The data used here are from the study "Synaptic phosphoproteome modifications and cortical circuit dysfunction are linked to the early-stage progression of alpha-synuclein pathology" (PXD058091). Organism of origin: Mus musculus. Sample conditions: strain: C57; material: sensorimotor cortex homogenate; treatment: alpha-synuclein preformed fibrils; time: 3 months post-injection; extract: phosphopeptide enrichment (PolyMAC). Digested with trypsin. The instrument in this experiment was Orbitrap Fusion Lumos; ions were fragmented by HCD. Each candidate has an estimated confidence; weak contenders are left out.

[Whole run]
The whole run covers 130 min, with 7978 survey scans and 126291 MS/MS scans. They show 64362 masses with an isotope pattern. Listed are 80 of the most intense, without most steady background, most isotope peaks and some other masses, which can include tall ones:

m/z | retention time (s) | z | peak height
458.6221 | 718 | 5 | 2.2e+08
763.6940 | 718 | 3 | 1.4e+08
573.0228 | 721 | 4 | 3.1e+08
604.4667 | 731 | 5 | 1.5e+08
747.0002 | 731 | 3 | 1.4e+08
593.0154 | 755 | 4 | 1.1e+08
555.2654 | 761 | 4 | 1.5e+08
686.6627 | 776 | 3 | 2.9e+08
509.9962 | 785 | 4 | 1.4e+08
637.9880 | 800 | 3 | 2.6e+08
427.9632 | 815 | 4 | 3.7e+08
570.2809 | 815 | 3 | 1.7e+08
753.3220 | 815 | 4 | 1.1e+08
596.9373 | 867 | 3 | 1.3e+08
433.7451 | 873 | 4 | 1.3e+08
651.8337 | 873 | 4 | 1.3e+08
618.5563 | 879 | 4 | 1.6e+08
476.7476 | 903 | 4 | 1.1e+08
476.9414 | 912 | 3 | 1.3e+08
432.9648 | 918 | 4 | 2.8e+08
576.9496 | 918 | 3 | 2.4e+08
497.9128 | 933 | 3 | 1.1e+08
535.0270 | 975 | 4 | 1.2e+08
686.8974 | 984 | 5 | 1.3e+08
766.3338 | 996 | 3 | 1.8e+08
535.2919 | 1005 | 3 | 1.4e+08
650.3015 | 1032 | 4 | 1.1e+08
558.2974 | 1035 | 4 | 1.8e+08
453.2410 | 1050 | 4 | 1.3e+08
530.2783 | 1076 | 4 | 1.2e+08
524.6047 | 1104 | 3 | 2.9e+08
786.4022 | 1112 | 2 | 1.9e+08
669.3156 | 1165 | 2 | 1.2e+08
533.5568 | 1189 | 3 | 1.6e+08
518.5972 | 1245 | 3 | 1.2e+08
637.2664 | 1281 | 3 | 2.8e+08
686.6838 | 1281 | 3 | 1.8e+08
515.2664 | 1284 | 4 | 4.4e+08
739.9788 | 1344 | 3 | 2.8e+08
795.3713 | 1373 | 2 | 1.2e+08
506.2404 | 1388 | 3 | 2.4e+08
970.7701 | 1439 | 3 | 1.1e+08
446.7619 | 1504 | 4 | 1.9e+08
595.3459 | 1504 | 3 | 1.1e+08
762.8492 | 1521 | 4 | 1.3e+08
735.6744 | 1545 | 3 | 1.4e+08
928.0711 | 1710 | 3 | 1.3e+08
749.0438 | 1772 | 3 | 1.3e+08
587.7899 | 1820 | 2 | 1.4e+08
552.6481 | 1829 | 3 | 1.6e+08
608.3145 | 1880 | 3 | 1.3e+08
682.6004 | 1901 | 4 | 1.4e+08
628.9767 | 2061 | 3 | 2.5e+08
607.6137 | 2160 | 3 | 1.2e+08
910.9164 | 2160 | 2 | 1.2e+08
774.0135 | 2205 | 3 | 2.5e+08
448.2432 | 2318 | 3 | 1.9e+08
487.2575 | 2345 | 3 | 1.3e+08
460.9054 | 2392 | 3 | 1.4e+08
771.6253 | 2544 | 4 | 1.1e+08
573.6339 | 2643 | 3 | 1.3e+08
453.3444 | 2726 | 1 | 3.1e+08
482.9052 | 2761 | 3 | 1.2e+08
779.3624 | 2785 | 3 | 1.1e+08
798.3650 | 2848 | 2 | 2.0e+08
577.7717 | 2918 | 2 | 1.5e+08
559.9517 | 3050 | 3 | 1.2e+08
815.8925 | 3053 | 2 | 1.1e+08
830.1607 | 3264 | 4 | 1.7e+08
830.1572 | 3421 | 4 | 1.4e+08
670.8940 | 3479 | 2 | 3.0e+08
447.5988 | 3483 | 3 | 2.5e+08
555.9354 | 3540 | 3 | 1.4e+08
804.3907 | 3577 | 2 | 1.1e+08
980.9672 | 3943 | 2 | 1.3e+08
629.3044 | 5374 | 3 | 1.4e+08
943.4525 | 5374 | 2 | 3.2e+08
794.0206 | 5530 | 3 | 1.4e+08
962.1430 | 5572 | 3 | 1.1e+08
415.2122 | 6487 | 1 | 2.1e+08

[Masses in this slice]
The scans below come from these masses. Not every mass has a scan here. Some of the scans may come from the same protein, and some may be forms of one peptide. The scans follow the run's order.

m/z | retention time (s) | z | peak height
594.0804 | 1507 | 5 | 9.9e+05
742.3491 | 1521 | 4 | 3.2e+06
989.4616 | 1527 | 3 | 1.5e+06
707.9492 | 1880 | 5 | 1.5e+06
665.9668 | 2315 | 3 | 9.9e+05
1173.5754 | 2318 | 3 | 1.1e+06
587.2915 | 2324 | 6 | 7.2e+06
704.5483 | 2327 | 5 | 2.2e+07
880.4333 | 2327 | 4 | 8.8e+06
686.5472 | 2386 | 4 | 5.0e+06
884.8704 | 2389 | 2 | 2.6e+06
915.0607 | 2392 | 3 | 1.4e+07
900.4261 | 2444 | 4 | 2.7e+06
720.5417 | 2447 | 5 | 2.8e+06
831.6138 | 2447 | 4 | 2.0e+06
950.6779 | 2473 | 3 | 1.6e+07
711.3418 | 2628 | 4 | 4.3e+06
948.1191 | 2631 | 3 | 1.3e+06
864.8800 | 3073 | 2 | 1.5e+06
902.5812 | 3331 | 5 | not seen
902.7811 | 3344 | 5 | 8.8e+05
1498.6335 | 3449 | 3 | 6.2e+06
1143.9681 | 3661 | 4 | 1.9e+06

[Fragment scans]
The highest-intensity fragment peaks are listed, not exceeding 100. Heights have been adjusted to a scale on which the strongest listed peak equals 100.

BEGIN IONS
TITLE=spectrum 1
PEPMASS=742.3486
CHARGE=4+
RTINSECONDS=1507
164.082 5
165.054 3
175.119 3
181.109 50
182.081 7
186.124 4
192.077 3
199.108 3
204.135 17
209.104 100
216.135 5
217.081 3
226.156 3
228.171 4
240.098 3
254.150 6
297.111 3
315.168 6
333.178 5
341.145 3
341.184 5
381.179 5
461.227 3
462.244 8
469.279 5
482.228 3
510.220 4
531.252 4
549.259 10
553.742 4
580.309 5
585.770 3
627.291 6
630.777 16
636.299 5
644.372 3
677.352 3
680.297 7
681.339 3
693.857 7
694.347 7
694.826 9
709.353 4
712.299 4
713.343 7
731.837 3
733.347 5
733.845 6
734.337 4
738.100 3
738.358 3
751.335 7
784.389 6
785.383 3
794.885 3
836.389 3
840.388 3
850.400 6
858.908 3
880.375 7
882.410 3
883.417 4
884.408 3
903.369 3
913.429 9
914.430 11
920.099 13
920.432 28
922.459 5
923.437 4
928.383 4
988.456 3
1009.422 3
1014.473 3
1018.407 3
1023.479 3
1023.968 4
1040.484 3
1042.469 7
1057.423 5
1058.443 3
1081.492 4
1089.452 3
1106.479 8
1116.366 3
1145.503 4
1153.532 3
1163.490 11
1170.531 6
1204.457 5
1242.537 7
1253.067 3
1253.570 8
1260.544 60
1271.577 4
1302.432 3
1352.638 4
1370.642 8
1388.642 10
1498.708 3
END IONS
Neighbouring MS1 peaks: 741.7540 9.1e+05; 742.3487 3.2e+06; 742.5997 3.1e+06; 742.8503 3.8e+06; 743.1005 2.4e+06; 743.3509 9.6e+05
Best hit: HAPGVSKEDAEEQTVKPGPEEAMSEEGK, high
From: Microtubule-associated protein 1A (Map1a, Q9QYR6)
Annotation:
m/z 204.135: y2
m/z 333.178: y3
m/z 549.259: y5
m/z 680.297: y6
m/z 751.335: y7
m/z 880.375: y8
m/z 1009.422: y9
m/z 1106.479: y10
m/z 553.742: y10++
m/z 1163.490: y11
m/z 1260.544: y12
m/z 630.777: y12++
m/z 1388.642: y13
m/z 694.826: y13++
m/z 794.885: y15++
m/z 858.908: y16++
m/z 923.437: y17++
m/z 1023.479: y19++
m/z 1145.503: y21++
m/z 920.099: y26+++
m/z 209.104: b2
m/z 462.244: b5
m/z 461.227: b9++
m/z 1253.067: b24++
m/z 186.124: y2-H2O
m/z 315.168: y3-H2O
m/z 1089.452: y10-NH3
m/z 1242.537: y12-H2O
m/z 1370.642: y13-H2O
m/z 850.400: y16-NH3++
m/z 914.430: y17-H2O++
m/z 1014.473: y19-H2O++
m/z 731.837: b14-NH3++
m/z 922.459: b18-NH3++
m/z 181.109: a2
m/z 738.100: parent-NH3++++
m/z 216.135: int(SK)
m/z 217.081: int(SE)
m/z 226.156: int(KP)
m/z 228.171: int(VK)
m/z 254.150: int(PGV)
m/z 341.184: int(PGVS)
m/z 381.179: int(PGPE)
m/z 469.279: int(PGVSK)
m/z 510.220: int(PGPEE)
m/z 738.358: parent-NH3++++ isotope
m/z 920.432: y26+++ isotope
m/z 1253.570: b24++ isotope

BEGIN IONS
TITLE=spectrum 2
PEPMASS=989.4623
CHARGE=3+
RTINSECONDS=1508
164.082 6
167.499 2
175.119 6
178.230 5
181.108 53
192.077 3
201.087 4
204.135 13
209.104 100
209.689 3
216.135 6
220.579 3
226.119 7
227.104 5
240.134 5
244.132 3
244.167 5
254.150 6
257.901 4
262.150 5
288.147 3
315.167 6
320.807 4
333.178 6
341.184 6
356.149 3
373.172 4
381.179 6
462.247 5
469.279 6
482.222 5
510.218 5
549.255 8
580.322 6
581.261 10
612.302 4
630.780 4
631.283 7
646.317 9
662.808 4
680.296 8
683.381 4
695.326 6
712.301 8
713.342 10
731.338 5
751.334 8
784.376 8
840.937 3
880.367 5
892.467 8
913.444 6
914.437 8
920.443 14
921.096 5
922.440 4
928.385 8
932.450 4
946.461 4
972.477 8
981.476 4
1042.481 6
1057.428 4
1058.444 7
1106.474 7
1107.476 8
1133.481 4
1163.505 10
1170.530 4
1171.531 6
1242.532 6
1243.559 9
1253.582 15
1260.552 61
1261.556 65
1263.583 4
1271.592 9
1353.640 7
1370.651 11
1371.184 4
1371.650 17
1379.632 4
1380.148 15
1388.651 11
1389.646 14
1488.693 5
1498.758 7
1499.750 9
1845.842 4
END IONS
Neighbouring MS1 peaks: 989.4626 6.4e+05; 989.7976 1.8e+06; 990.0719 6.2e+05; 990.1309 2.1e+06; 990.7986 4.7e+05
The same neutral mass as scan 1, at another charge and at about the same time. Recurring here: that scan's y6, y7, y8, y10, y11, y12, y12++ and y13.
Best hit: HAPGVSKEDAEEQTVKPGPEEAMSEEGK, fairly high
From: Microtubule-associated protein 1A (Map1a, Q9QYR6)
Annotation:
m/z 204.135: y2
m/z 333.178: y3
m/z 549.255: y5
m/z 680.296: y6
m/z 751.334: y7
m/z 880.367: y8
m/z 1106.474: y10
m/z 1163.505: y11
m/z 1260.552: y12
m/z 630.780: y12++
m/z 1388.651: y13
m/z 1845.842: y17
m/z 1379.632: y26++
m/z 209.104: b2
m/z 462.247: b5
m/z 315.167: y3-H2O
m/z 1242.532: y12-H2O
m/z 1370.651: y13-H2O
m/z 914.437: y17-H2O++
m/z 288.147: b3-H2O
m/z 731.338: b14-H2O++
m/z 922.440: b18-NH3++
m/z 181.108: a2
m/z 201.087: int(AE)
m/z 216.135: int(SK)
m/z 226.119: int(APG)
m/z 227.104: int(PE)
m/z 244.132: int(GVS)
m/z 254.150: int(PGV)
m/z 341.184: int(PGVS)
m/z 356.149: int(PEE)
m/z 373.172: int(KED)
m/z 381.179: int(PGPE)
m/z 469.279: int(PGVSK)
m/z 581.261: int(PGPEEA)
m/z 1107.476: y10 isotope
m/z 1261.556: y12 isotope
m/z 1371.650: y13-H2O isotope
m/z 1389.646: y13 isotope

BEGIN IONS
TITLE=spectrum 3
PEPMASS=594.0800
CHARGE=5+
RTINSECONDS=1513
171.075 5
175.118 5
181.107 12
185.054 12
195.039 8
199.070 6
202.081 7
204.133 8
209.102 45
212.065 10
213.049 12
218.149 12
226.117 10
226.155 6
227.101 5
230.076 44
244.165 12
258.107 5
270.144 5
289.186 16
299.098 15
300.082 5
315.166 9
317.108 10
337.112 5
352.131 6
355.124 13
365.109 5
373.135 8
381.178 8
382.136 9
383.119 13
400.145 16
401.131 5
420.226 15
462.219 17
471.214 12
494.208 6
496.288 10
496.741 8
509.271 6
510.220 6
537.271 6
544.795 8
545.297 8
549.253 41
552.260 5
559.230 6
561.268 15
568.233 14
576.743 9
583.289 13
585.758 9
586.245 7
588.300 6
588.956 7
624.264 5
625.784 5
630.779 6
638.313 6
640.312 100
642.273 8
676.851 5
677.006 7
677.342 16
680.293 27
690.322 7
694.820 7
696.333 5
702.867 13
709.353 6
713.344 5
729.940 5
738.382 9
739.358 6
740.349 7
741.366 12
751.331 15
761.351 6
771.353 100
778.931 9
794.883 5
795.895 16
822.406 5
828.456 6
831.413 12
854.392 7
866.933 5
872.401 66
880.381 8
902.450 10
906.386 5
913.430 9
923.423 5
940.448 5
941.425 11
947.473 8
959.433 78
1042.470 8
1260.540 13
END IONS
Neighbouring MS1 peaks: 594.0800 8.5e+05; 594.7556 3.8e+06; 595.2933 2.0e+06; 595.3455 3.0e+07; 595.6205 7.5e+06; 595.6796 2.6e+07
Same neutral mass as scan 2, at another charge and at about the same time. The peaks in common include scan 2's b2, y2, y5, y6, y7, y8, y12 and y12++.
Best hit: HAPGVSKEDAEEQTVKPGPEEAMSEEGK, high
From: Microtubule-associated protein 1A (Map1a, Q9QYR6)
Annotation:
m/z 204.133: y2
m/z 462.219: y4
m/z 549.253: y5
m/z 680.293: y6
m/z 751.331: y7
m/z 880.381: y8
m/z 1260.540: y12
m/z 630.779: y12++
m/z 694.820: y13++
m/z 794.883: y15++
m/z 923.423: y17++
m/z 209.102: b2
m/z 496.741: b10++
m/z 561.268: b11++
m/z 625.784: b12++
m/z 740.349: b14++
m/z 902.450: b17++
m/z 696.333: b20+++
m/z 739.358: b21+++
m/z 315.166: y3-H2O
m/z 552.260: b11-H2O++
m/z 181.107: a2
m/z 226.117: int(APG)
m/z 381.178: int(PGPE)
m/z 510.220: int(PGPEE)
Likely co-fragmented peptide: DNSTMGYMAAK (2+), giving y2 218.149, b2 230.076, y3 289.186, b3 317.108, y4 420.226, y5 583.289, y6 640.312, y7 771.353, y8 872.401, y9 959.433

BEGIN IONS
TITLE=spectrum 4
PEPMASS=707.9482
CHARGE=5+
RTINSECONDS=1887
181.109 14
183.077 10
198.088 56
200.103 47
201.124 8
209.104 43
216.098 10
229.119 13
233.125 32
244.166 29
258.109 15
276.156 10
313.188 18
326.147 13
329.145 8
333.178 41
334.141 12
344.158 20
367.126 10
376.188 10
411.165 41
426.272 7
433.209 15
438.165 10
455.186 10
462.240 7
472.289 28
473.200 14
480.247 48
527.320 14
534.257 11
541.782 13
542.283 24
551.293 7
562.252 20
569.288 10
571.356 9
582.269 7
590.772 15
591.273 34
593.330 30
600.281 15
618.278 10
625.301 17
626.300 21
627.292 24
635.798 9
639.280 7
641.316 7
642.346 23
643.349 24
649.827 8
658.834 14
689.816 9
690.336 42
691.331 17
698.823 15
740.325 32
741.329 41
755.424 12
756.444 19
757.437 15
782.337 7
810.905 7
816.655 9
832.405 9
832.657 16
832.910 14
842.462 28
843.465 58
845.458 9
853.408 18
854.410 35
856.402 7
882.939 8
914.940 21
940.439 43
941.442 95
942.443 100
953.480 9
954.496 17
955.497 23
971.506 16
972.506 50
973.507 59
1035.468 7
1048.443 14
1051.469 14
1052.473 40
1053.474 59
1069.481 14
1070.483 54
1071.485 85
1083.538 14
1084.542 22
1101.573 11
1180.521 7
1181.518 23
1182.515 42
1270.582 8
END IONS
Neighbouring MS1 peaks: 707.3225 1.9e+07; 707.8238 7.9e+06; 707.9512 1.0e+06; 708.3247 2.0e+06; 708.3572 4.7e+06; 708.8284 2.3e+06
Best hit: HAPGVSKEDAEEQTVKPGPEEAM[+15.9949]SEEGKVPLSR at M+1, low; else HAPGVSKEDAEEQTVKP[+15.9949]GPEEAMSEEGKVPLSR at M+1, very low
The doubt is over which residue is modified.
From: Microtubule-associated protein 1A (Map1a, Q9QYR6), if the peptide is right
Annotation for the first candidate:
m/z 472.289: y4
m/z 571.356: y5
m/z 1101.573: y10
m/z 551.293: y10++
m/z 914.940: y17++
m/z 209.104: b2
m/z 462.240: b5
m/z 689.816: b13++
m/z 740.325: b14++
m/z 1084.542: y10-NH3
m/z 542.283: y10-H2O++
m/z 882.939: y17-CH4SO++
m/z 181.109: a2

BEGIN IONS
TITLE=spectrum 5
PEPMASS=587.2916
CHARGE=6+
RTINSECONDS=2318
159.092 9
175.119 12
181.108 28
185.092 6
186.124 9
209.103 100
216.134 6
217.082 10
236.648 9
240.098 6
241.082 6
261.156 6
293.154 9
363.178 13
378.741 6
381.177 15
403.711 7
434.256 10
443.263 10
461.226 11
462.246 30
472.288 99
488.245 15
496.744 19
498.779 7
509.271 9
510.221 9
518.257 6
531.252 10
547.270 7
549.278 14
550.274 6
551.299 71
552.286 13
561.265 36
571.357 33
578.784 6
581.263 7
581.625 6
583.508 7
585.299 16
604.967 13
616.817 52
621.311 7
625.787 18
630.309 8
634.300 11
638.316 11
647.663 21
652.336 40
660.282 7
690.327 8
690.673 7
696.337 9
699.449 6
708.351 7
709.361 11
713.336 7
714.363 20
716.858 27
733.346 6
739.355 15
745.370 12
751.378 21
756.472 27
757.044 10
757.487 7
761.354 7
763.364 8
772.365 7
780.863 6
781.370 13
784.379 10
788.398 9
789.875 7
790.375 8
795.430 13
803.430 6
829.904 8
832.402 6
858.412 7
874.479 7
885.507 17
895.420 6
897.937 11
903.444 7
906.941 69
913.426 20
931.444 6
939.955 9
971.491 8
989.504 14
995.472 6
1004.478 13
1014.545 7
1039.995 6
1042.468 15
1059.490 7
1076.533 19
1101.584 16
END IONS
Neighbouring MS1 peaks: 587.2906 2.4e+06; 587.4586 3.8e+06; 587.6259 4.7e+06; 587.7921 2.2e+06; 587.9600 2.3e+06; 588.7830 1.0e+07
Against scan 1, this peptide measures about 552.34 Da heavier. Shared peaks include scan 1's b2, b5 and b9++. Moved by the same mass, divided by the ion's charge: scan 1's y2 to 756.472 (y7 here), y3 to 885.507 (y8 here), y5 to 1101.584 (y10 here), y10++ to 829.904 (y15++ here), y12++ to 906.941 (y17++ here).
Best hit: HAPGVSKEDAEEQTVKPGPEEAMSEEGKVPLSR, high
From: Microtubule-associated protein 1A (Map1a, Q9QYR6)
Annotation:
m/z 175.119: y1
m/z 472.288: y4
m/z 236.648: y4++
m/z 571.357: y5
m/z 699.449: y6
m/z 756.472: y7
m/z 378.741: y7++
m/z 885.507: y8
m/z 443.263: y8++
m/z 1014.545: y9
m/z 1101.584: y10
m/z 551.299: y10++
m/z 616.817: y11++
m/z 652.336: y12++
m/z 716.858: y13++
m/z 781.370: y14++
m/z 829.904: y15++
m/z 858.412: y16++
m/z 906.941: y17++
m/z 604.967: y17+++
m/z 647.663: y18+++
m/z 714.363: y20+++
m/z 757.044: y21+++
m/z 209.103: b2
m/z 363.178: b4
m/z 462.246: b5
m/z 549.278: b6
m/z 403.711: b8++
m/z 461.226: b9++
m/z 496.744: b10++
m/z 561.265: b11++
m/z 625.787: b12++
m/z 789.875: b15++
m/z 696.337: b20+++
m/z 739.355: b21+++
m/z 434.256: y8-H2O++
m/z 498.779: y9-H2O++
m/z 708.351: y13-NH3++
m/z 772.365: y14-H2O++
m/z 897.937: y17-H2O++
m/z 788.398: b8-H2O
m/z 903.444: b9-H2O
m/z 780.863: b15-H2O++
m/z 181.108: a2
m/z 186.124: int(GK)
m/z 216.134: int(SK)
m/z 217.082: int(SE)
m/z 381.177: int(PGPE)
m/z 510.221: int(PGPEE)
m/z 790.375: b15++ isotope

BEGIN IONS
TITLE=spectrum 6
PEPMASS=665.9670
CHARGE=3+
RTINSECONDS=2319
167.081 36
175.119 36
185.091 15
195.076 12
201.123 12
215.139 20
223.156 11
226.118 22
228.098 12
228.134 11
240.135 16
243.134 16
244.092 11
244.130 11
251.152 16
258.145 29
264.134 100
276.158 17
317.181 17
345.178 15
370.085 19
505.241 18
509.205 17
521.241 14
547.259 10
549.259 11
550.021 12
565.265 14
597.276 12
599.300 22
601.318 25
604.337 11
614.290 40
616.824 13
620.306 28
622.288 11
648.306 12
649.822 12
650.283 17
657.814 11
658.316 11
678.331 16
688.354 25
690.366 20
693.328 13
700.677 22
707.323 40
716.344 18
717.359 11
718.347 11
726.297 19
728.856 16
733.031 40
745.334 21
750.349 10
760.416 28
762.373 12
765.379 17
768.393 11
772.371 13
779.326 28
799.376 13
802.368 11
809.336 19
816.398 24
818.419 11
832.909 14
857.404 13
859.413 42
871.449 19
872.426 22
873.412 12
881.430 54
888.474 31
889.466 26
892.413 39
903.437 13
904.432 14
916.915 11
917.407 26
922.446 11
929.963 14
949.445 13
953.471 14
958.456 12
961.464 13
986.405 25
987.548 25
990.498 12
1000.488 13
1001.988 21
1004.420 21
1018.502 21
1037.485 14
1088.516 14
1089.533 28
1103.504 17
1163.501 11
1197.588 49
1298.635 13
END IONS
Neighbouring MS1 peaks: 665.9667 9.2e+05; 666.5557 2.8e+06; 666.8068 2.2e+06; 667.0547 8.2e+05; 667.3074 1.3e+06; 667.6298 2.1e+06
Best hit: GPPS[+79.9663]AAHTPFHQSPVEEK, fairly high
From: Microtubule-associated protein 1A (Map1a, Q9QYR6)
Annotation:
m/z 276.158: y2
m/z 601.318: y5
m/z 688.354: y6
m/z 816.398: y7
m/z 953.471: y8
m/z 1197.588: y10
m/z 599.300: y10++
m/z 1298.635: y11
m/z 649.822: y11++
m/z 718.347: y12++
m/z 258.145: y2-H2O
m/z 799.376: y7-NH3
m/z 872.426: y16-H3PO4++

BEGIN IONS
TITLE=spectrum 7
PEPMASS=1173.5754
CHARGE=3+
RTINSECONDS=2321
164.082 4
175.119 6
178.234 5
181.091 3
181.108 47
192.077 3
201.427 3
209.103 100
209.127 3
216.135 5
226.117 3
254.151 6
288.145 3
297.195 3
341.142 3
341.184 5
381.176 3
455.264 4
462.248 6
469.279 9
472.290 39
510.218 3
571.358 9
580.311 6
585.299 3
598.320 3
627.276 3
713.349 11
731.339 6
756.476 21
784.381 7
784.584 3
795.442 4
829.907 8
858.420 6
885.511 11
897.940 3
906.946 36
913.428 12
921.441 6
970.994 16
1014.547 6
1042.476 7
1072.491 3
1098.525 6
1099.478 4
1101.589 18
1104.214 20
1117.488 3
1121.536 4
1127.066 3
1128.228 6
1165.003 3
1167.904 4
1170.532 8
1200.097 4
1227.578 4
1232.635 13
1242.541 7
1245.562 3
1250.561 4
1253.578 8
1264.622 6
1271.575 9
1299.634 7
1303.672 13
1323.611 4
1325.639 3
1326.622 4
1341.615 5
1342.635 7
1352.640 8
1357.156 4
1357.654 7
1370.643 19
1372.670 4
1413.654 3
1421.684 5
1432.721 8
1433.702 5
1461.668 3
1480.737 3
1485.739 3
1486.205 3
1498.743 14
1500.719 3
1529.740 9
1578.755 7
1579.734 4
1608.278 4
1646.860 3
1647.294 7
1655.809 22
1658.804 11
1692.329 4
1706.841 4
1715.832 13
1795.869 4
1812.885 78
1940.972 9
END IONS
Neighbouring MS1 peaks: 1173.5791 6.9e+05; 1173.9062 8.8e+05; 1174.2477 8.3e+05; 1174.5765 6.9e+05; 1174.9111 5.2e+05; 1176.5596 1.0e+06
The same neutral mass as scan 5, at another charge and at about the same time. Shared peaks include scan 5's y5, y7, y8, y9, y10, y15++, y16++ and y17++.
Best hit: HAPGVSKEDAEEQTVKPGPEEAMSEEGKVPLSR, high
From: Microtubule-associated protein 1A (Map1a, Q9QYR6)
Annotation:
m/z 175.119: y1
m/z 472.290: y4
m/z 571.358: y5
m/z 756.476: y7
m/z 885.511: y8
m/z 1014.547: y9
m/z 1101.589: y10
m/z 1232.635: y11
m/z 1303.672: y12
m/z 1432.721: y13
m/z 1658.804: y15
m/z 829.907: y15++
m/z 1715.832: y16
m/z 858.420: y16++
m/z 1812.885: y17
m/z 906.946: y17++
m/z 1940.972: y18
m/z 970.994: y18++
m/z 1299.634: y24++
m/z 1357.156: y25++
m/z 1421.684: y26++
m/z 1485.739: y27++
m/z 1655.809: y31++
m/z 1104.214: y31+++
m/z 209.103: b2
m/z 462.248: b5
m/z 921.441: b9
m/z 1121.536: b11
m/z 1250.561: b12
m/z 1578.755: b15
m/z 1706.841: b16
m/z 455.264: y4-NH3
m/z 1795.869: y17-NH3
m/z 897.940: y17-H2O++
m/z 1647.294: y31-NH3++
m/z 288.145: b3-H2O
m/z 1461.668: b14-H2O
m/z 731.339: b14-H2O++
m/z 181.108: a2
m/z 1167.904: parent-NH3+++
m/z 216.135: int(SK)
m/z 226.117: int(APG)
m/z 254.151: int(PGV)
m/z 341.184: int(PGVS)
m/z 381.176: int(PGPE)
m/z 469.279: int(PGVSK)
m/z 510.218: int(PGPEE)
m/z 598.320: int(PGVSKE)
m/z 1357.654: y25++ isotope

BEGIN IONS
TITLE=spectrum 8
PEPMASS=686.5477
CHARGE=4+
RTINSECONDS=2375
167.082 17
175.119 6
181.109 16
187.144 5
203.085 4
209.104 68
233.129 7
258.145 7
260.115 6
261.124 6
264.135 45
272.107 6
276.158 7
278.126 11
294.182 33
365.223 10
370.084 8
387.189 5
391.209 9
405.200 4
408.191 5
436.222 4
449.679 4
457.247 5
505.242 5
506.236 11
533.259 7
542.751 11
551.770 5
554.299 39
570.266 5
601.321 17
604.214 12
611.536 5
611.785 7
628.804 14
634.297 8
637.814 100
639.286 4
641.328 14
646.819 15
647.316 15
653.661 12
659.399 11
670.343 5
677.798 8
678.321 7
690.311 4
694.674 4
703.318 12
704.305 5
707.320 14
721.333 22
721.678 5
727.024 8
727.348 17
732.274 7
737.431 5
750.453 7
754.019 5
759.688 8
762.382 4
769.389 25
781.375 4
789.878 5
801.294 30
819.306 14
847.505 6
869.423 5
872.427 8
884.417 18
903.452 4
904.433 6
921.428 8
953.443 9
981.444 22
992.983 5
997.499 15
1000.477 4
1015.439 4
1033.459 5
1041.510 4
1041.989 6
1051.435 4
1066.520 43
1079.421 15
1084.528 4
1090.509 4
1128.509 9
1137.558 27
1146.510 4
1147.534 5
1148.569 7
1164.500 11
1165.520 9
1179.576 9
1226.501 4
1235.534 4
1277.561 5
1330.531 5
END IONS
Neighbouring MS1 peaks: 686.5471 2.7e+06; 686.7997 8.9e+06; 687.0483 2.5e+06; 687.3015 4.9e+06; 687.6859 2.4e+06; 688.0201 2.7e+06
Best hit: MAS[+79.9663]PPPSGPPSAAHTPFHQS[+79.9663]PVEEK, fairly high
From: Microtubule-associated protein 1A (Map1a, Q9QYR6)
Annotation:
m/z 276.158: y2
m/z 405.200: y3
m/z 601.321: y5
m/z 1277.561: y10
m/z 639.286: y10++
m/z 921.428: y16++
m/z 1041.989: y19++
m/z 1090.509: y20++
m/z 727.348: y20+++
m/z 759.688: y21+++
m/z 203.085: b2
m/z 370.084: b3
m/z 258.145: y2-H2O
m/z 387.189: y3-H2O
m/z 670.343: y6-H3PO4
m/z 1015.439: y8-H2O
m/z 1179.576: y10-H3PO4
m/z 872.427: y16-H3PO4++
m/z 992.983: y19-H3PO4++
m/z 1033.459: y19-NH3++
m/z 1041.510: y20-H3PO4++
m/z 272.107: b3-H3PO4
m/z 707.320: b8-H3PO4
m/z 634.297: b14-H3PO4++

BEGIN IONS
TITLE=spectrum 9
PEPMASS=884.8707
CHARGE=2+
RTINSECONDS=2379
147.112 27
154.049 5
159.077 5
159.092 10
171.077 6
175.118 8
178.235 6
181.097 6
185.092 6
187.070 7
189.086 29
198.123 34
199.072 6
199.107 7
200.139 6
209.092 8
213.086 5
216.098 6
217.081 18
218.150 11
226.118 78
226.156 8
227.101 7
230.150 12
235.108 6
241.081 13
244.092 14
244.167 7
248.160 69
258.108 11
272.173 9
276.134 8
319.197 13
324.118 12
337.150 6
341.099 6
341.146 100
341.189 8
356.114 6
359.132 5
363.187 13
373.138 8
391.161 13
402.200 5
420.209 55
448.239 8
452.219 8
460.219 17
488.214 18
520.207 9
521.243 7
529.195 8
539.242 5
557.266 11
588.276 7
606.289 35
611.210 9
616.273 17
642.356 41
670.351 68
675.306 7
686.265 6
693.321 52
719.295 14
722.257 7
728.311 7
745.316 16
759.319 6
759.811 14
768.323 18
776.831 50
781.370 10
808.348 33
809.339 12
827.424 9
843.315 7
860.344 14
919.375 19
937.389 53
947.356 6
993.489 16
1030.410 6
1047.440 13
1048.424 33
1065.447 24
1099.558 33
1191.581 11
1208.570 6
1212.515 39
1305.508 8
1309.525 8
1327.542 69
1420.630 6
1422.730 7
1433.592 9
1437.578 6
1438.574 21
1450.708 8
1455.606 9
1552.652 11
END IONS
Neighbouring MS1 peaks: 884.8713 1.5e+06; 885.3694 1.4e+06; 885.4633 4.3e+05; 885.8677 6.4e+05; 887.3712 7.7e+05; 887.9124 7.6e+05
Best hit: SEPQDFQEDSWGDTK, high
From: Microtubule-associated protein 1A (Map1a, Q9QYR6)
Annotation:
m/z 147.112: y1
m/z 248.160: y2
m/z 363.187: y3
m/z 420.209: y4
m/z 606.289: y5
m/z 693.321: y6
m/z 808.348: y7
m/z 937.389: y8
m/z 1065.447: y9
m/z 1212.515: y10
m/z 1327.542: y11
m/z 1455.606: y12
m/z 728.311: y12++
m/z 1552.652: y13
m/z 776.831: y13++
m/z 217.081: b2
m/z 230.150: y2-H2O
m/z 402.200: y4-H2O
m/z 588.276: y5-H2O
m/z 675.306: y6-H2O
m/z 919.375: y8-H2O
m/z 1047.440: y9-H2O
m/z 1048.424: y9-NH3
m/z 1309.525: y11-H2O
m/z 1438.574: y12-NH3
m/z 719.295: y12-H2O++
m/z 768.323: y13-NH3++
m/z 199.072: b2-H2O
m/z 189.086: a2
m/z 198.123: int(PQ-CO)
m/z 199.107: int(EP-CO)
m/z 209.092: int(EP-H2O)
m/z 216.098: int(QD-CO)
m/z 226.118: int(PQ)
m/z 227.101: int(EP)
m/z 244.092: int(QD)
m/z 258.108: int(QE)
m/z 276.134: int(FQ)
m/z 341.146: int(PQD)
m/z 359.132: int(WGD)
m/z 373.138: int(QED)
m/z 391.161: int(QDF)
m/z 488.214: int(PQDF)
m/z 520.207: int(DFQE)
m/z 616.273: int(PQDFQ)
m/z 745.316: int(PQDFQE)
m/z 159.092: Imm-W
Likely co-fragmented peptide: DREVGIPPEQSLETAK (2+), giving y2 218.150, y3 319.197, y4 448.239, b5 557.266, b6 670.351, y10 1099.558, b13 1450.708

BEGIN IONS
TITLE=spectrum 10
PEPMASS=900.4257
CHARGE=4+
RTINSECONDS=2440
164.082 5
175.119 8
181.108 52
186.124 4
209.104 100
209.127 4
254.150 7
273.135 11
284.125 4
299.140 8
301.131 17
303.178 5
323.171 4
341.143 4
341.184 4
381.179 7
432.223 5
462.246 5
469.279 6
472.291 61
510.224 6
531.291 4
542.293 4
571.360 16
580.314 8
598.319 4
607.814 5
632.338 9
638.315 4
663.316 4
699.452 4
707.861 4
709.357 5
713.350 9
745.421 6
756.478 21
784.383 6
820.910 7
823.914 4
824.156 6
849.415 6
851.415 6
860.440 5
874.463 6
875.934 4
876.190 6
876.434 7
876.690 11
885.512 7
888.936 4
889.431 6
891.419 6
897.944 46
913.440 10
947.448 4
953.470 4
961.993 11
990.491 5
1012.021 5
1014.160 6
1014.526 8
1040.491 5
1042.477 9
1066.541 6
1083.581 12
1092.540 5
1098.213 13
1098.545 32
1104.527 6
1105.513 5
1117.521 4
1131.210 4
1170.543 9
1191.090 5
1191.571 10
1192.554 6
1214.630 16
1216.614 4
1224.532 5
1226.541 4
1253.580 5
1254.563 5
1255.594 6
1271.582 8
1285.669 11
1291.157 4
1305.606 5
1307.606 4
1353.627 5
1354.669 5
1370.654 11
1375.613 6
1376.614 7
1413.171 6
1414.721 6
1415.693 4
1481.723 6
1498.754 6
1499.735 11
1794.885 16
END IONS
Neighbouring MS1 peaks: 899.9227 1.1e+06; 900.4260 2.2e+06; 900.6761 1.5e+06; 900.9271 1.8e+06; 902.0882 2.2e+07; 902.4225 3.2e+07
Against scan 5, this peptide measures about 79.97 Da heavier. Shared peaks include that scan's b2, b5, y1, y4, y5, y6, y7 and y8.
Best hit: HAPGVSKEDAEEQTVKPGPEEAMS[+79.9663]EEGKVPLSR, high
From: Microtubule-associated protein 1A (Map1a, Q9QYR6)
Annotation:
m/z 175.119: y1
m/z 472.291: y4
m/z 571.360: y5
m/z 699.452: y6
m/z 756.478: y7
m/z 885.512: y8
m/z 209.104: b2
m/z 462.246: b5
m/z 1083.581: y10-H3PO4
m/z 542.293: y10-H3PO4++
m/z 1214.630: y11-H3PO4
m/z 607.814: y11-H3PO4++
m/z 1285.669: y12-H3PO4
m/z 1414.721: y13-H3PO4
m/z 707.861: y13-H3PO4++
m/z 820.910: y15-H3PO4++
m/z 849.415: y16-H3PO4++
m/z 1794.885: y17-H3PO4
m/z 897.944: y17-H3PO4++
m/z 961.993: y18-H3PO4++
m/z 181.108: a2
m/z 875.934: parent-H3PO4++++
m/z 186.124: int(GK)
m/z 254.150: int(PGV)
m/z 284.125: int(GPE)
m/z 341.184: int(PGVS)
m/z 381.179: int(PGPE)
m/z 469.279: int(PGVSK)
m/z 510.224: int(PGPEE)
m/z 598.319: int(PGVSKE)
m/z 876.190: parent-H3PO4++++ isotope
m/z 876.434: parent-H3PO4++++ 2nd isotope
m/z 876.690: parent-H3PO4++++ 3rd isotope

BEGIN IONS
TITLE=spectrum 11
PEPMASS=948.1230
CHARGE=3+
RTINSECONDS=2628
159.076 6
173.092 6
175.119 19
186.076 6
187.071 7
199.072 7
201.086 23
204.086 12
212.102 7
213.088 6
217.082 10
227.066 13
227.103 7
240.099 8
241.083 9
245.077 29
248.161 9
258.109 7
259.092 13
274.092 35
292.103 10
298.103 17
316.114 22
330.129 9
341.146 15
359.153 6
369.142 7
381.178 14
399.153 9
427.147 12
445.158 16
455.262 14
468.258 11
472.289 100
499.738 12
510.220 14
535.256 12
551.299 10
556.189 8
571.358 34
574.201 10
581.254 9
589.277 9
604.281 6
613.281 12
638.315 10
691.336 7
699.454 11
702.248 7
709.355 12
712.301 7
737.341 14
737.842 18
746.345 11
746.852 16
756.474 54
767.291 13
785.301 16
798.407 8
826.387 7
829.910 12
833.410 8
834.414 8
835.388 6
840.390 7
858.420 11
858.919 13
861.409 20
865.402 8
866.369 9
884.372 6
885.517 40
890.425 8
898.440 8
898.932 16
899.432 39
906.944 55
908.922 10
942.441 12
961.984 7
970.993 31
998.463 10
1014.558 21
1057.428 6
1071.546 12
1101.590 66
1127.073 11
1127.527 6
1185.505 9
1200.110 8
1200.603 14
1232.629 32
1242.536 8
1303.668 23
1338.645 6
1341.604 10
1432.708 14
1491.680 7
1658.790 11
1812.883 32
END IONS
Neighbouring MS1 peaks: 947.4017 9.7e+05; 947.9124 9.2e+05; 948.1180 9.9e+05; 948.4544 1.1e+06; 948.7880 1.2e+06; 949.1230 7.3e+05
Compared with scan 7, the neutral mass is about 676.36 Da lighter. Shared peaks include scan 7's y12, y13, y15, y15++, y16++, y17, y17++ and y18++. Shifted by that mass: scan 7's b9 to 245.077 (b2 here), b12 to 574.201 (b5 here).
Best hit: EDAEEQTVKPGPEEAMSEEGKVPLSR, high
From: Microtubule-associated protein 1A (Map1a, Q9QYR6)
Annotation:
m/z 175.119: y1
m/z 472.289: y4
m/z 571.358: y5
m/z 699.454: y6
m/z 756.474: y7
m/z 885.517: y8
m/z 1014.558: y9
m/z 1101.590: y10
m/z 551.299: y10++
m/z 1232.629: y11
m/z 1303.668: y12
m/z 1432.708: y13
m/z 1658.790: y15
m/z 829.910: y15++
m/z 858.420: y16++
m/z 1812.883: y17
m/z 906.944: y17++
m/z 970.993: y18++
m/z 245.077: b2
m/z 316.114: b3
m/z 445.158: b4
m/z 574.201: b5
m/z 1127.527: b10
m/z 455.262: y4-NH3
m/z 898.440: y17-NH3++
m/z 961.984: y18-H2O++
m/z 227.066: b2-H2O
m/z 298.103: b3-H2O
m/z 427.147: b4-H2O
m/z 556.189: b5-H2O
m/z 785.301: b7-H2O
m/z 884.372: b8-H2O
m/z 217.082: a2
m/z 942.441: parent-NH3+++
m/z 159.076: int(DA-CO)
m/z 173.092: int(AE-CO)
m/z 187.071: int(DA)
m/z 201.086: int(AE)
m/z 227.103: int(PE)
m/z 240.099: int(EQ-H2O)
m/z 241.083: int(EE-H2O)
m/z 258.109: int(EQ)
m/z 259.092: int(EE)
m/z 330.129: int(AEE)
m/z 381.178: int(PGPE)
m/z 510.220: int(PGPEE)
m/z 581.254: int(PGPEEA)
m/z 858.919: y16++ isotope

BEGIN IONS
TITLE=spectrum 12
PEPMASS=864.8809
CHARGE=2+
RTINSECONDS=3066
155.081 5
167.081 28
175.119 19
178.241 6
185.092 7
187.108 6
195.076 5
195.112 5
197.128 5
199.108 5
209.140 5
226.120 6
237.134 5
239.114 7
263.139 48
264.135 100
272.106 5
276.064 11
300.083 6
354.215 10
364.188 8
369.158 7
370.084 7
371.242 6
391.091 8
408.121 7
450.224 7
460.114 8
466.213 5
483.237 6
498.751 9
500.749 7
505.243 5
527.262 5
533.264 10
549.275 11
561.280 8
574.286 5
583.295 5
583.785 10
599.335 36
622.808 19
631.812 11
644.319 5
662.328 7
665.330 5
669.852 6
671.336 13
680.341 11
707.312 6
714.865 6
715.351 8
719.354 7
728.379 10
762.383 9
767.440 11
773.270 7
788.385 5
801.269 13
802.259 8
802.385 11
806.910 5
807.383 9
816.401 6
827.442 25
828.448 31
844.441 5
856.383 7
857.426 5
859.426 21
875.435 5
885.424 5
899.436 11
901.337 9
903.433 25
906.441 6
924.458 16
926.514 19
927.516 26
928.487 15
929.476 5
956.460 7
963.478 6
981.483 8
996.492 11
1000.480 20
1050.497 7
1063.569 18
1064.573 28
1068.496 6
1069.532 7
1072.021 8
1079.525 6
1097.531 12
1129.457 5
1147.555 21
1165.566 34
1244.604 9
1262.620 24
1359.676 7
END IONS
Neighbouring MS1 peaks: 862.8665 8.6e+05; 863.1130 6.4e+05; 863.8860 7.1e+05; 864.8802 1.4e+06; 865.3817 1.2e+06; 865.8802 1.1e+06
Best hit: MAS[+79.9663]PPPSGPPSAAHTPF, high
From: Microtubule-associated protein 1A (Map1a, Q9QYR6)
Annotation:
m/z 263.139: y2
m/z 364.188: y3
m/z 924.458: y9
m/z 981.483: y10
m/z 1165.566: y12
m/z 1262.620: y13
m/z 631.812: y13++
m/z 1359.676: y14
m/z 680.341: y14++
m/z 370.084: b3
m/z 483.237: y4-H2O
m/z 906.441: y9-H2O
m/z 963.478: y10-H2O
m/z 1050.497: y11-H2O
m/z 1147.555: y12-H2O
m/z 574.286: y12-H2O++
m/z 1244.604: y13-H2O
m/z 622.808: y13-H2O++
m/z 671.336: y14-H2O++
m/z 272.106: b3-H3PO4
m/z 369.158: b4-H3PO4
m/z 466.213: b5-H3PO4
m/z 707.312: b8-H3PO4
m/z 561.280: int(PPSAAH)

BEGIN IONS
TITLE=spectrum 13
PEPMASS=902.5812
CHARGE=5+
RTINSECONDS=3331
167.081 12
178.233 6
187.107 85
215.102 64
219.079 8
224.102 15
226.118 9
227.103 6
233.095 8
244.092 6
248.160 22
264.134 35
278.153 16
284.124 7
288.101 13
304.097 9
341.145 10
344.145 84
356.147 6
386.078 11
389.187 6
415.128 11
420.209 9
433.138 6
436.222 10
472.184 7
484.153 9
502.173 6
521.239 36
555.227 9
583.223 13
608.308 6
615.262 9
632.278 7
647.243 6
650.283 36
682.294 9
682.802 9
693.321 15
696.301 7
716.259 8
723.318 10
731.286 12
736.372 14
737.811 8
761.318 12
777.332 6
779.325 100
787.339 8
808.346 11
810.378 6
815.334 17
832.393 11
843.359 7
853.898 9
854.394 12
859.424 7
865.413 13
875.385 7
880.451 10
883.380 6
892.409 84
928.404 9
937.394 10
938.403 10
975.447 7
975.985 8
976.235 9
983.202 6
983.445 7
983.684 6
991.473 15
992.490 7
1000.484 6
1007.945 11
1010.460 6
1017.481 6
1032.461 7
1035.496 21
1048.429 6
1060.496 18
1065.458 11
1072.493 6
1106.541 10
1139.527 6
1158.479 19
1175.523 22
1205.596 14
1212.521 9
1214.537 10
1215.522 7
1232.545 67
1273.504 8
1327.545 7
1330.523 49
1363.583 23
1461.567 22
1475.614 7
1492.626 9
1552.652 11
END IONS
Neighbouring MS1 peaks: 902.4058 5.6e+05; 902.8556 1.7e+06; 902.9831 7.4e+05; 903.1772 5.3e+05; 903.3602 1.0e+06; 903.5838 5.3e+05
Best hit: M[+15.9949]AS[+79.9663]PPPSGPPSAAHTPFHQS[+79.9663]PVEEKSEPQDFQEDSWGDTK, low; else M[+15.9949]AS[+79.9663]PPPSGPPSAAHT[+79.9663]PFHQSPVEEKSEPQDFQEDSWGDTK, very low; else M[+15.9949]AS[+79.9663]PPPSGPPS[+79.9663]AAHTPFHQSPVEEKSEPQDFQEDSWGDTK, very low; else M[+15.9949]AS[+79.9663]PPPSGPPSAAHTPFHQSPVEEKS[+79.9663]EPQDFQEDSWGDTK, very low
The doubt is over which residue is modified.
From: Microtubule-associated protein 1A (Map1a, Q9QYR6)
Annotation for the first candidate:
m/z 248.160: y2
m/z 420.209: y4
m/z 693.321: y6
m/z 808.346: y7
m/z 937.394: y8
m/z 1065.458: y9
m/z 1212.521: y10
m/z 1327.545: y11
m/z 1552.652: y13
m/z 928.404: y23+++
m/z 219.079: b2
m/z 386.078: b3
m/z 1048.429: y9-NH3
m/z 288.101: b3-H3PO4
m/z 723.318: b8-H3PO4
m/z 938.403: y8 isotope

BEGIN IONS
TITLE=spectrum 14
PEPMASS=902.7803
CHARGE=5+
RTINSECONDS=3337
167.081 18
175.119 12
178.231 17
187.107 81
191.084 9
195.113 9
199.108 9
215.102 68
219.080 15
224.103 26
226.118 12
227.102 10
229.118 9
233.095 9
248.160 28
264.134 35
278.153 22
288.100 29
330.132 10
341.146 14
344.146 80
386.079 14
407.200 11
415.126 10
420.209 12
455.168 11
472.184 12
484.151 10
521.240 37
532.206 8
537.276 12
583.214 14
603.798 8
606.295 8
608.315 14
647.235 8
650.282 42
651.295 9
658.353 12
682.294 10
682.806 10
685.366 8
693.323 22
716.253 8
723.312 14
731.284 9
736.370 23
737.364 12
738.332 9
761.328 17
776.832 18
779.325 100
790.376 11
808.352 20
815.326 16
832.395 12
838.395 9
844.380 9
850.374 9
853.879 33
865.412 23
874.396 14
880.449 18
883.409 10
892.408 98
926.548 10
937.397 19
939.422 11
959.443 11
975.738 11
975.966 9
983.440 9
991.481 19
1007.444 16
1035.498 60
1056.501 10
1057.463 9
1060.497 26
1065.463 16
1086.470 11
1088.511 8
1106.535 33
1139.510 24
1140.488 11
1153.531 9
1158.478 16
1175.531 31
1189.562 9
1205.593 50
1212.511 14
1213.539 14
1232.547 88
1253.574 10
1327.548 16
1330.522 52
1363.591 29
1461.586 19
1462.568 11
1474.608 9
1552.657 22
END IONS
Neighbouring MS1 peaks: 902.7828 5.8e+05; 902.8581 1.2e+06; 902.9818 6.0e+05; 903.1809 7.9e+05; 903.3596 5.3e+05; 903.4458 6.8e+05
Best hit: M[+15.9949]AS[+79.9663]PPPSGPPSAAHTPFHQS[+79.9663]PVEEKSEPQDFQEDSWGDTK at M+1, low; else M[+15.9949]AS[+79.9663]PPPSGPPSAAHTPFHQSPVEEKS[+79.9663]EPQDFQEDSWGDTK at M+1, very low; else M[+15.9949]AS[+79.9663]PPPSGPPSAAHT[+79.9663]PFHQSPVEEKSEPQDFQEDSWGDTK at M+1, very low
The doubt is over which residue is modified.
From: Microtubule-associated protein 1A (Map1a, Q9QYR6)
Annotation for the first candidate:
m/z 248.160: y2
m/z 420.209: y4
m/z 606.295: y5
m/z 693.323: y6
m/z 808.352: y7
m/z 937.397: y8
m/z 1065.463: y9
m/z 1212.511: y10
m/z 1327.548: y11
m/z 1552.657: y13
m/z 776.832: y13++
m/z 219.080: b2
m/z 386.079: b3
m/z 288.100: b3-H3PO4
m/z 723.312: b8-H3PO4
m/z 883.409: b18-H3PO4++
m/z 191.084: a2

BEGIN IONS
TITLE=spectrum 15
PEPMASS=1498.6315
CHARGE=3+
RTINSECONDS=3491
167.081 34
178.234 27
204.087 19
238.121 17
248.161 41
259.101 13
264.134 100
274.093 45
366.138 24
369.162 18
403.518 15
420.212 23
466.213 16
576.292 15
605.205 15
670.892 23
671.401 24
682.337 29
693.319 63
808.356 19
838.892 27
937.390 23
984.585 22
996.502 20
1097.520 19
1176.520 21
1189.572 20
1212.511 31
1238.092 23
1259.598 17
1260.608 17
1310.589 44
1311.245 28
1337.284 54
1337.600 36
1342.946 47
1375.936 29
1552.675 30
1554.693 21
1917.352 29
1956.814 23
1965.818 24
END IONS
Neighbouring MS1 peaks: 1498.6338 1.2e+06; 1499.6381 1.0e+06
Best hit: MAS[+79.9663]PPPSGPPSAAHTPFHQS[+79.9663]PVEEKSEPQDFQEDSWGDTK at M+1, very low; else MASPPPSGPPSAAHT[+79.9663]PFHQS[+79.9663]PVEEKSEPQDFQEDSWGDTK at M+1, very low; else MAS[+79.9663]PPPSGPPSAAHT[+79.9663]PFHQSPVEEKSEPQDFQEDSWGDTK at M+1, very low; else MAS[+79.9663]PPPSGPPSAAHTPFHQSPVEEKS[+79.9663]EPQDFQEDSWGDTK at M+1, very low
The doubt is over which residue is modified.
From: Microtubule-associated protein 1A (Map1a, Q9QYR6), if the peptide is right
Annotation for the first candidate:
m/z 248.161: y2
m/z 420.212: y4
m/z 693.319: y6
m/z 808.356: y7
m/z 937.390: y8
m/z 1212.511: y10
m/z 1552.675: y13
m/z 1956.814: y35-NH3++
m/z 369.162: b4-H3PO4
m/z 466.213: b5-H3PO4

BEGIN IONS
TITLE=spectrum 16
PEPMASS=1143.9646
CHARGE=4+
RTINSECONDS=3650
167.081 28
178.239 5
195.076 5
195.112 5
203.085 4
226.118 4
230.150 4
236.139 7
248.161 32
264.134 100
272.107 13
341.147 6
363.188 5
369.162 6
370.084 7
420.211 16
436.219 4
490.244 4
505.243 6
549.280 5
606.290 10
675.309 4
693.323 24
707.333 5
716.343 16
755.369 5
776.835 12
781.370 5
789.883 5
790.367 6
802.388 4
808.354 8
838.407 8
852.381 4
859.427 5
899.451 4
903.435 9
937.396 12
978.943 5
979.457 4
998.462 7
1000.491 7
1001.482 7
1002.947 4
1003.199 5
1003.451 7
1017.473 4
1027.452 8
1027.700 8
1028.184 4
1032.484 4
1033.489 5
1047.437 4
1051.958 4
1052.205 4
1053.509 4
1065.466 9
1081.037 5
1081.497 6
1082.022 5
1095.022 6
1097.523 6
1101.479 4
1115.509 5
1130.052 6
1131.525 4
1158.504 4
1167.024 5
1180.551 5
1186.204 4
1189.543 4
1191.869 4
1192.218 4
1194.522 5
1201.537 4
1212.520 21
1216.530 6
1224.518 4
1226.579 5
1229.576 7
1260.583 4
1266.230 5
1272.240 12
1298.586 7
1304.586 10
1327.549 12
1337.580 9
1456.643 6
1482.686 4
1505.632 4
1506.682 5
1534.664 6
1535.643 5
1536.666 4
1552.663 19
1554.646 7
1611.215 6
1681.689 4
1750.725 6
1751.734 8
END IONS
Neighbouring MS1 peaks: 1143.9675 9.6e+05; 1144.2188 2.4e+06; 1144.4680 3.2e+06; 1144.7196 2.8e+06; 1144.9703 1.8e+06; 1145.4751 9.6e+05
Best hit: MAS[+79.9663]PPPSGPPSAAHTPFHQS[+79.9663]PVEEKS[+79.9663]EPQDFQEDSWGDTK, very low; else MAS[+79.9663]PPPSGPPSAAHT[+79.9663]PFHQSPVEEKS[+79.9663]EPQDFQEDSWGDTK, very low; else MAS[+79.9663]PPPSGPPSAAHT[+79.9663]PFHQS[+79.9663]PVEEKSEPQDFQEDSWGDTK, very low; else MAS[+79.9663]PPPSGPPS[+79.9663]AAHTPFHQSPVEEKS[+79.9663]EPQDFQEDSWGDTK, very low
The doubt is over which residue is modified.
From: Microtubule-associated protein 1A (Map1a, Q9QYR6), if the peptide is right
Annotation for the first candidate:
m/z 248.161: y2
m/z 363.188: y3
m/z 420.211: y4
m/z 606.290: y5
m/z 693.323: y6
m/z 808.354: y7
m/z 937.396: y8
m/z 1212.520: y10
m/z 1327.549: y11
m/z 1552.663: y13
m/z 776.835: y13++
m/z 1681.689: y14
m/z 1224.518: y31+++
m/z 203.085: b2
m/z 370.084: b3
m/z 230.150: y2-H2O
m/z 675.309: y6-H2O
m/z 1047.437: y9-H2O
m/z 1194.522: y10-H2O
m/z 1534.664: y13-H2O
m/z 1535.643: y13-NH3
m/z 1750.725: y15-H3PO4
m/z 1167.024: y20-H3PO4++
m/z 272.107: b3-H3PO4
m/z 369.162: b4-H3PO4
m/z 341.147: int(PQD)
m/z 436.219: int(PPPSG)
m/z 1751.734: y15-H3PO4 isotope

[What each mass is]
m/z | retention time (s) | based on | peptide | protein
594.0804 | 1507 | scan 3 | HAPGVSKEDAEEQTVKPGPEEAMSEEGK | Map1a
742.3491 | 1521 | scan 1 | HAPGVSKEDAEEQTVKPGPEEAMSEEGK | Map1a
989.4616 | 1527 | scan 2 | HAPGVSKEDAEEQTVKPGPEEAMSEEGK | Map1a
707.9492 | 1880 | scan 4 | HAPGVSKEDAEEQTVKPGPEEAM[+15.9949]SEEGKVPLSR at M+1 (uncertain) | Map1a, if the peptide is right
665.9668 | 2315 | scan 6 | GPPS[+79.9663]AAHTPFHQSPVEEK | Map1a
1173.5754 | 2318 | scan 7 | HAPGVSKEDAEEQTVKPGPEEAMSEEGKVPLSR | Map1a
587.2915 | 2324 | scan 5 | HAPGVSKEDAEEQTVKPGPEEAMSEEGKVPLSR | Map1a
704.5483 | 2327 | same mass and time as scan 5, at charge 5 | HAPGVSKEDAEEQTVKPGPEEAMSEEGKVPLSR | Map1a
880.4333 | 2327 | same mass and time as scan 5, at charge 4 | HAPGVSKEDAEEQTVKPGPEEAMSEEGKVPLSR | Map1a
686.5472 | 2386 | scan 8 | MAS[+79.9663]PPPSGPPSAAHTPFHQS[+79.9663]PVEEK | Map1a
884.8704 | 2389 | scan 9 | SEPQDFQEDSWGDTK | Map1a
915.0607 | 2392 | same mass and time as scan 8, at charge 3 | MAS[+79.9663]PPPSGPPSAAHTPFHQS[+79.9663]PVEEK | Map1a
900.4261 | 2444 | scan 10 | HAPGVSKEDAEEQTVKPGPEEAMS[+79.9663]EEGKVPLSR | Map1a
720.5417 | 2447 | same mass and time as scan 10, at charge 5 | HAPGVSKEDAEEQTVKPGPEEAMS[+79.9663]EEGKVPLSR | Map1a
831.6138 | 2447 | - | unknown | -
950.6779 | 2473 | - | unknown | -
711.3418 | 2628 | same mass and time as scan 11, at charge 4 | EDAEEQTVKPGPEEAMSEEGKVPLSR | Map1a
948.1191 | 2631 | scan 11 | EDAEEQTVKPGPEEAMSEEGKVPLSR | Map1a
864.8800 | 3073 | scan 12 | MAS[+79.9663]PPPSGPPSAAHTPF | Map1a
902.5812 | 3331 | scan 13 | M[+15.9949]AS[+79.9663]PPPSGPPSAAHTPFHQS[+79.9663]PVEEKSEPQDFQEDSWGDTK (site uncertain) | Map1a
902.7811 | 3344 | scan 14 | M[+15.9949]AS[+79.9663]PPPSGPPSAAHTPFHQS[+79.9663]PVEEKSEPQDFQEDSWGDTK at M+1 (site uncertain) | Map1a
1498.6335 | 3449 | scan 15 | MAS[+79.9663]PPPSGPPSAAHTPFHQS[+79.9663]PVEEKSEPQDFQEDSWGDTK at M+1 (only a guess) | Map1a, if the peptide is right
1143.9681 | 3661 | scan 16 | MAS[+79.9663]PPPSGPPSAAHTPFHQS[+79.9663]PVEEKS[+79.9663]EPQDFQEDSWGDTK (only a guess) | Map1a, if the peptide is right

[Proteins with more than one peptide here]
- Scans 1, 2, 3, 5, 6, 7, 8, 9, 10, 11, 12, 13 and 14: 8 peptides of Microtubule-associated protein 1A (Map1a, Q9QYR6). These scans cover residues 989-1061 of its 2776 residues. Scans 4, 15 and 16 may belong here too.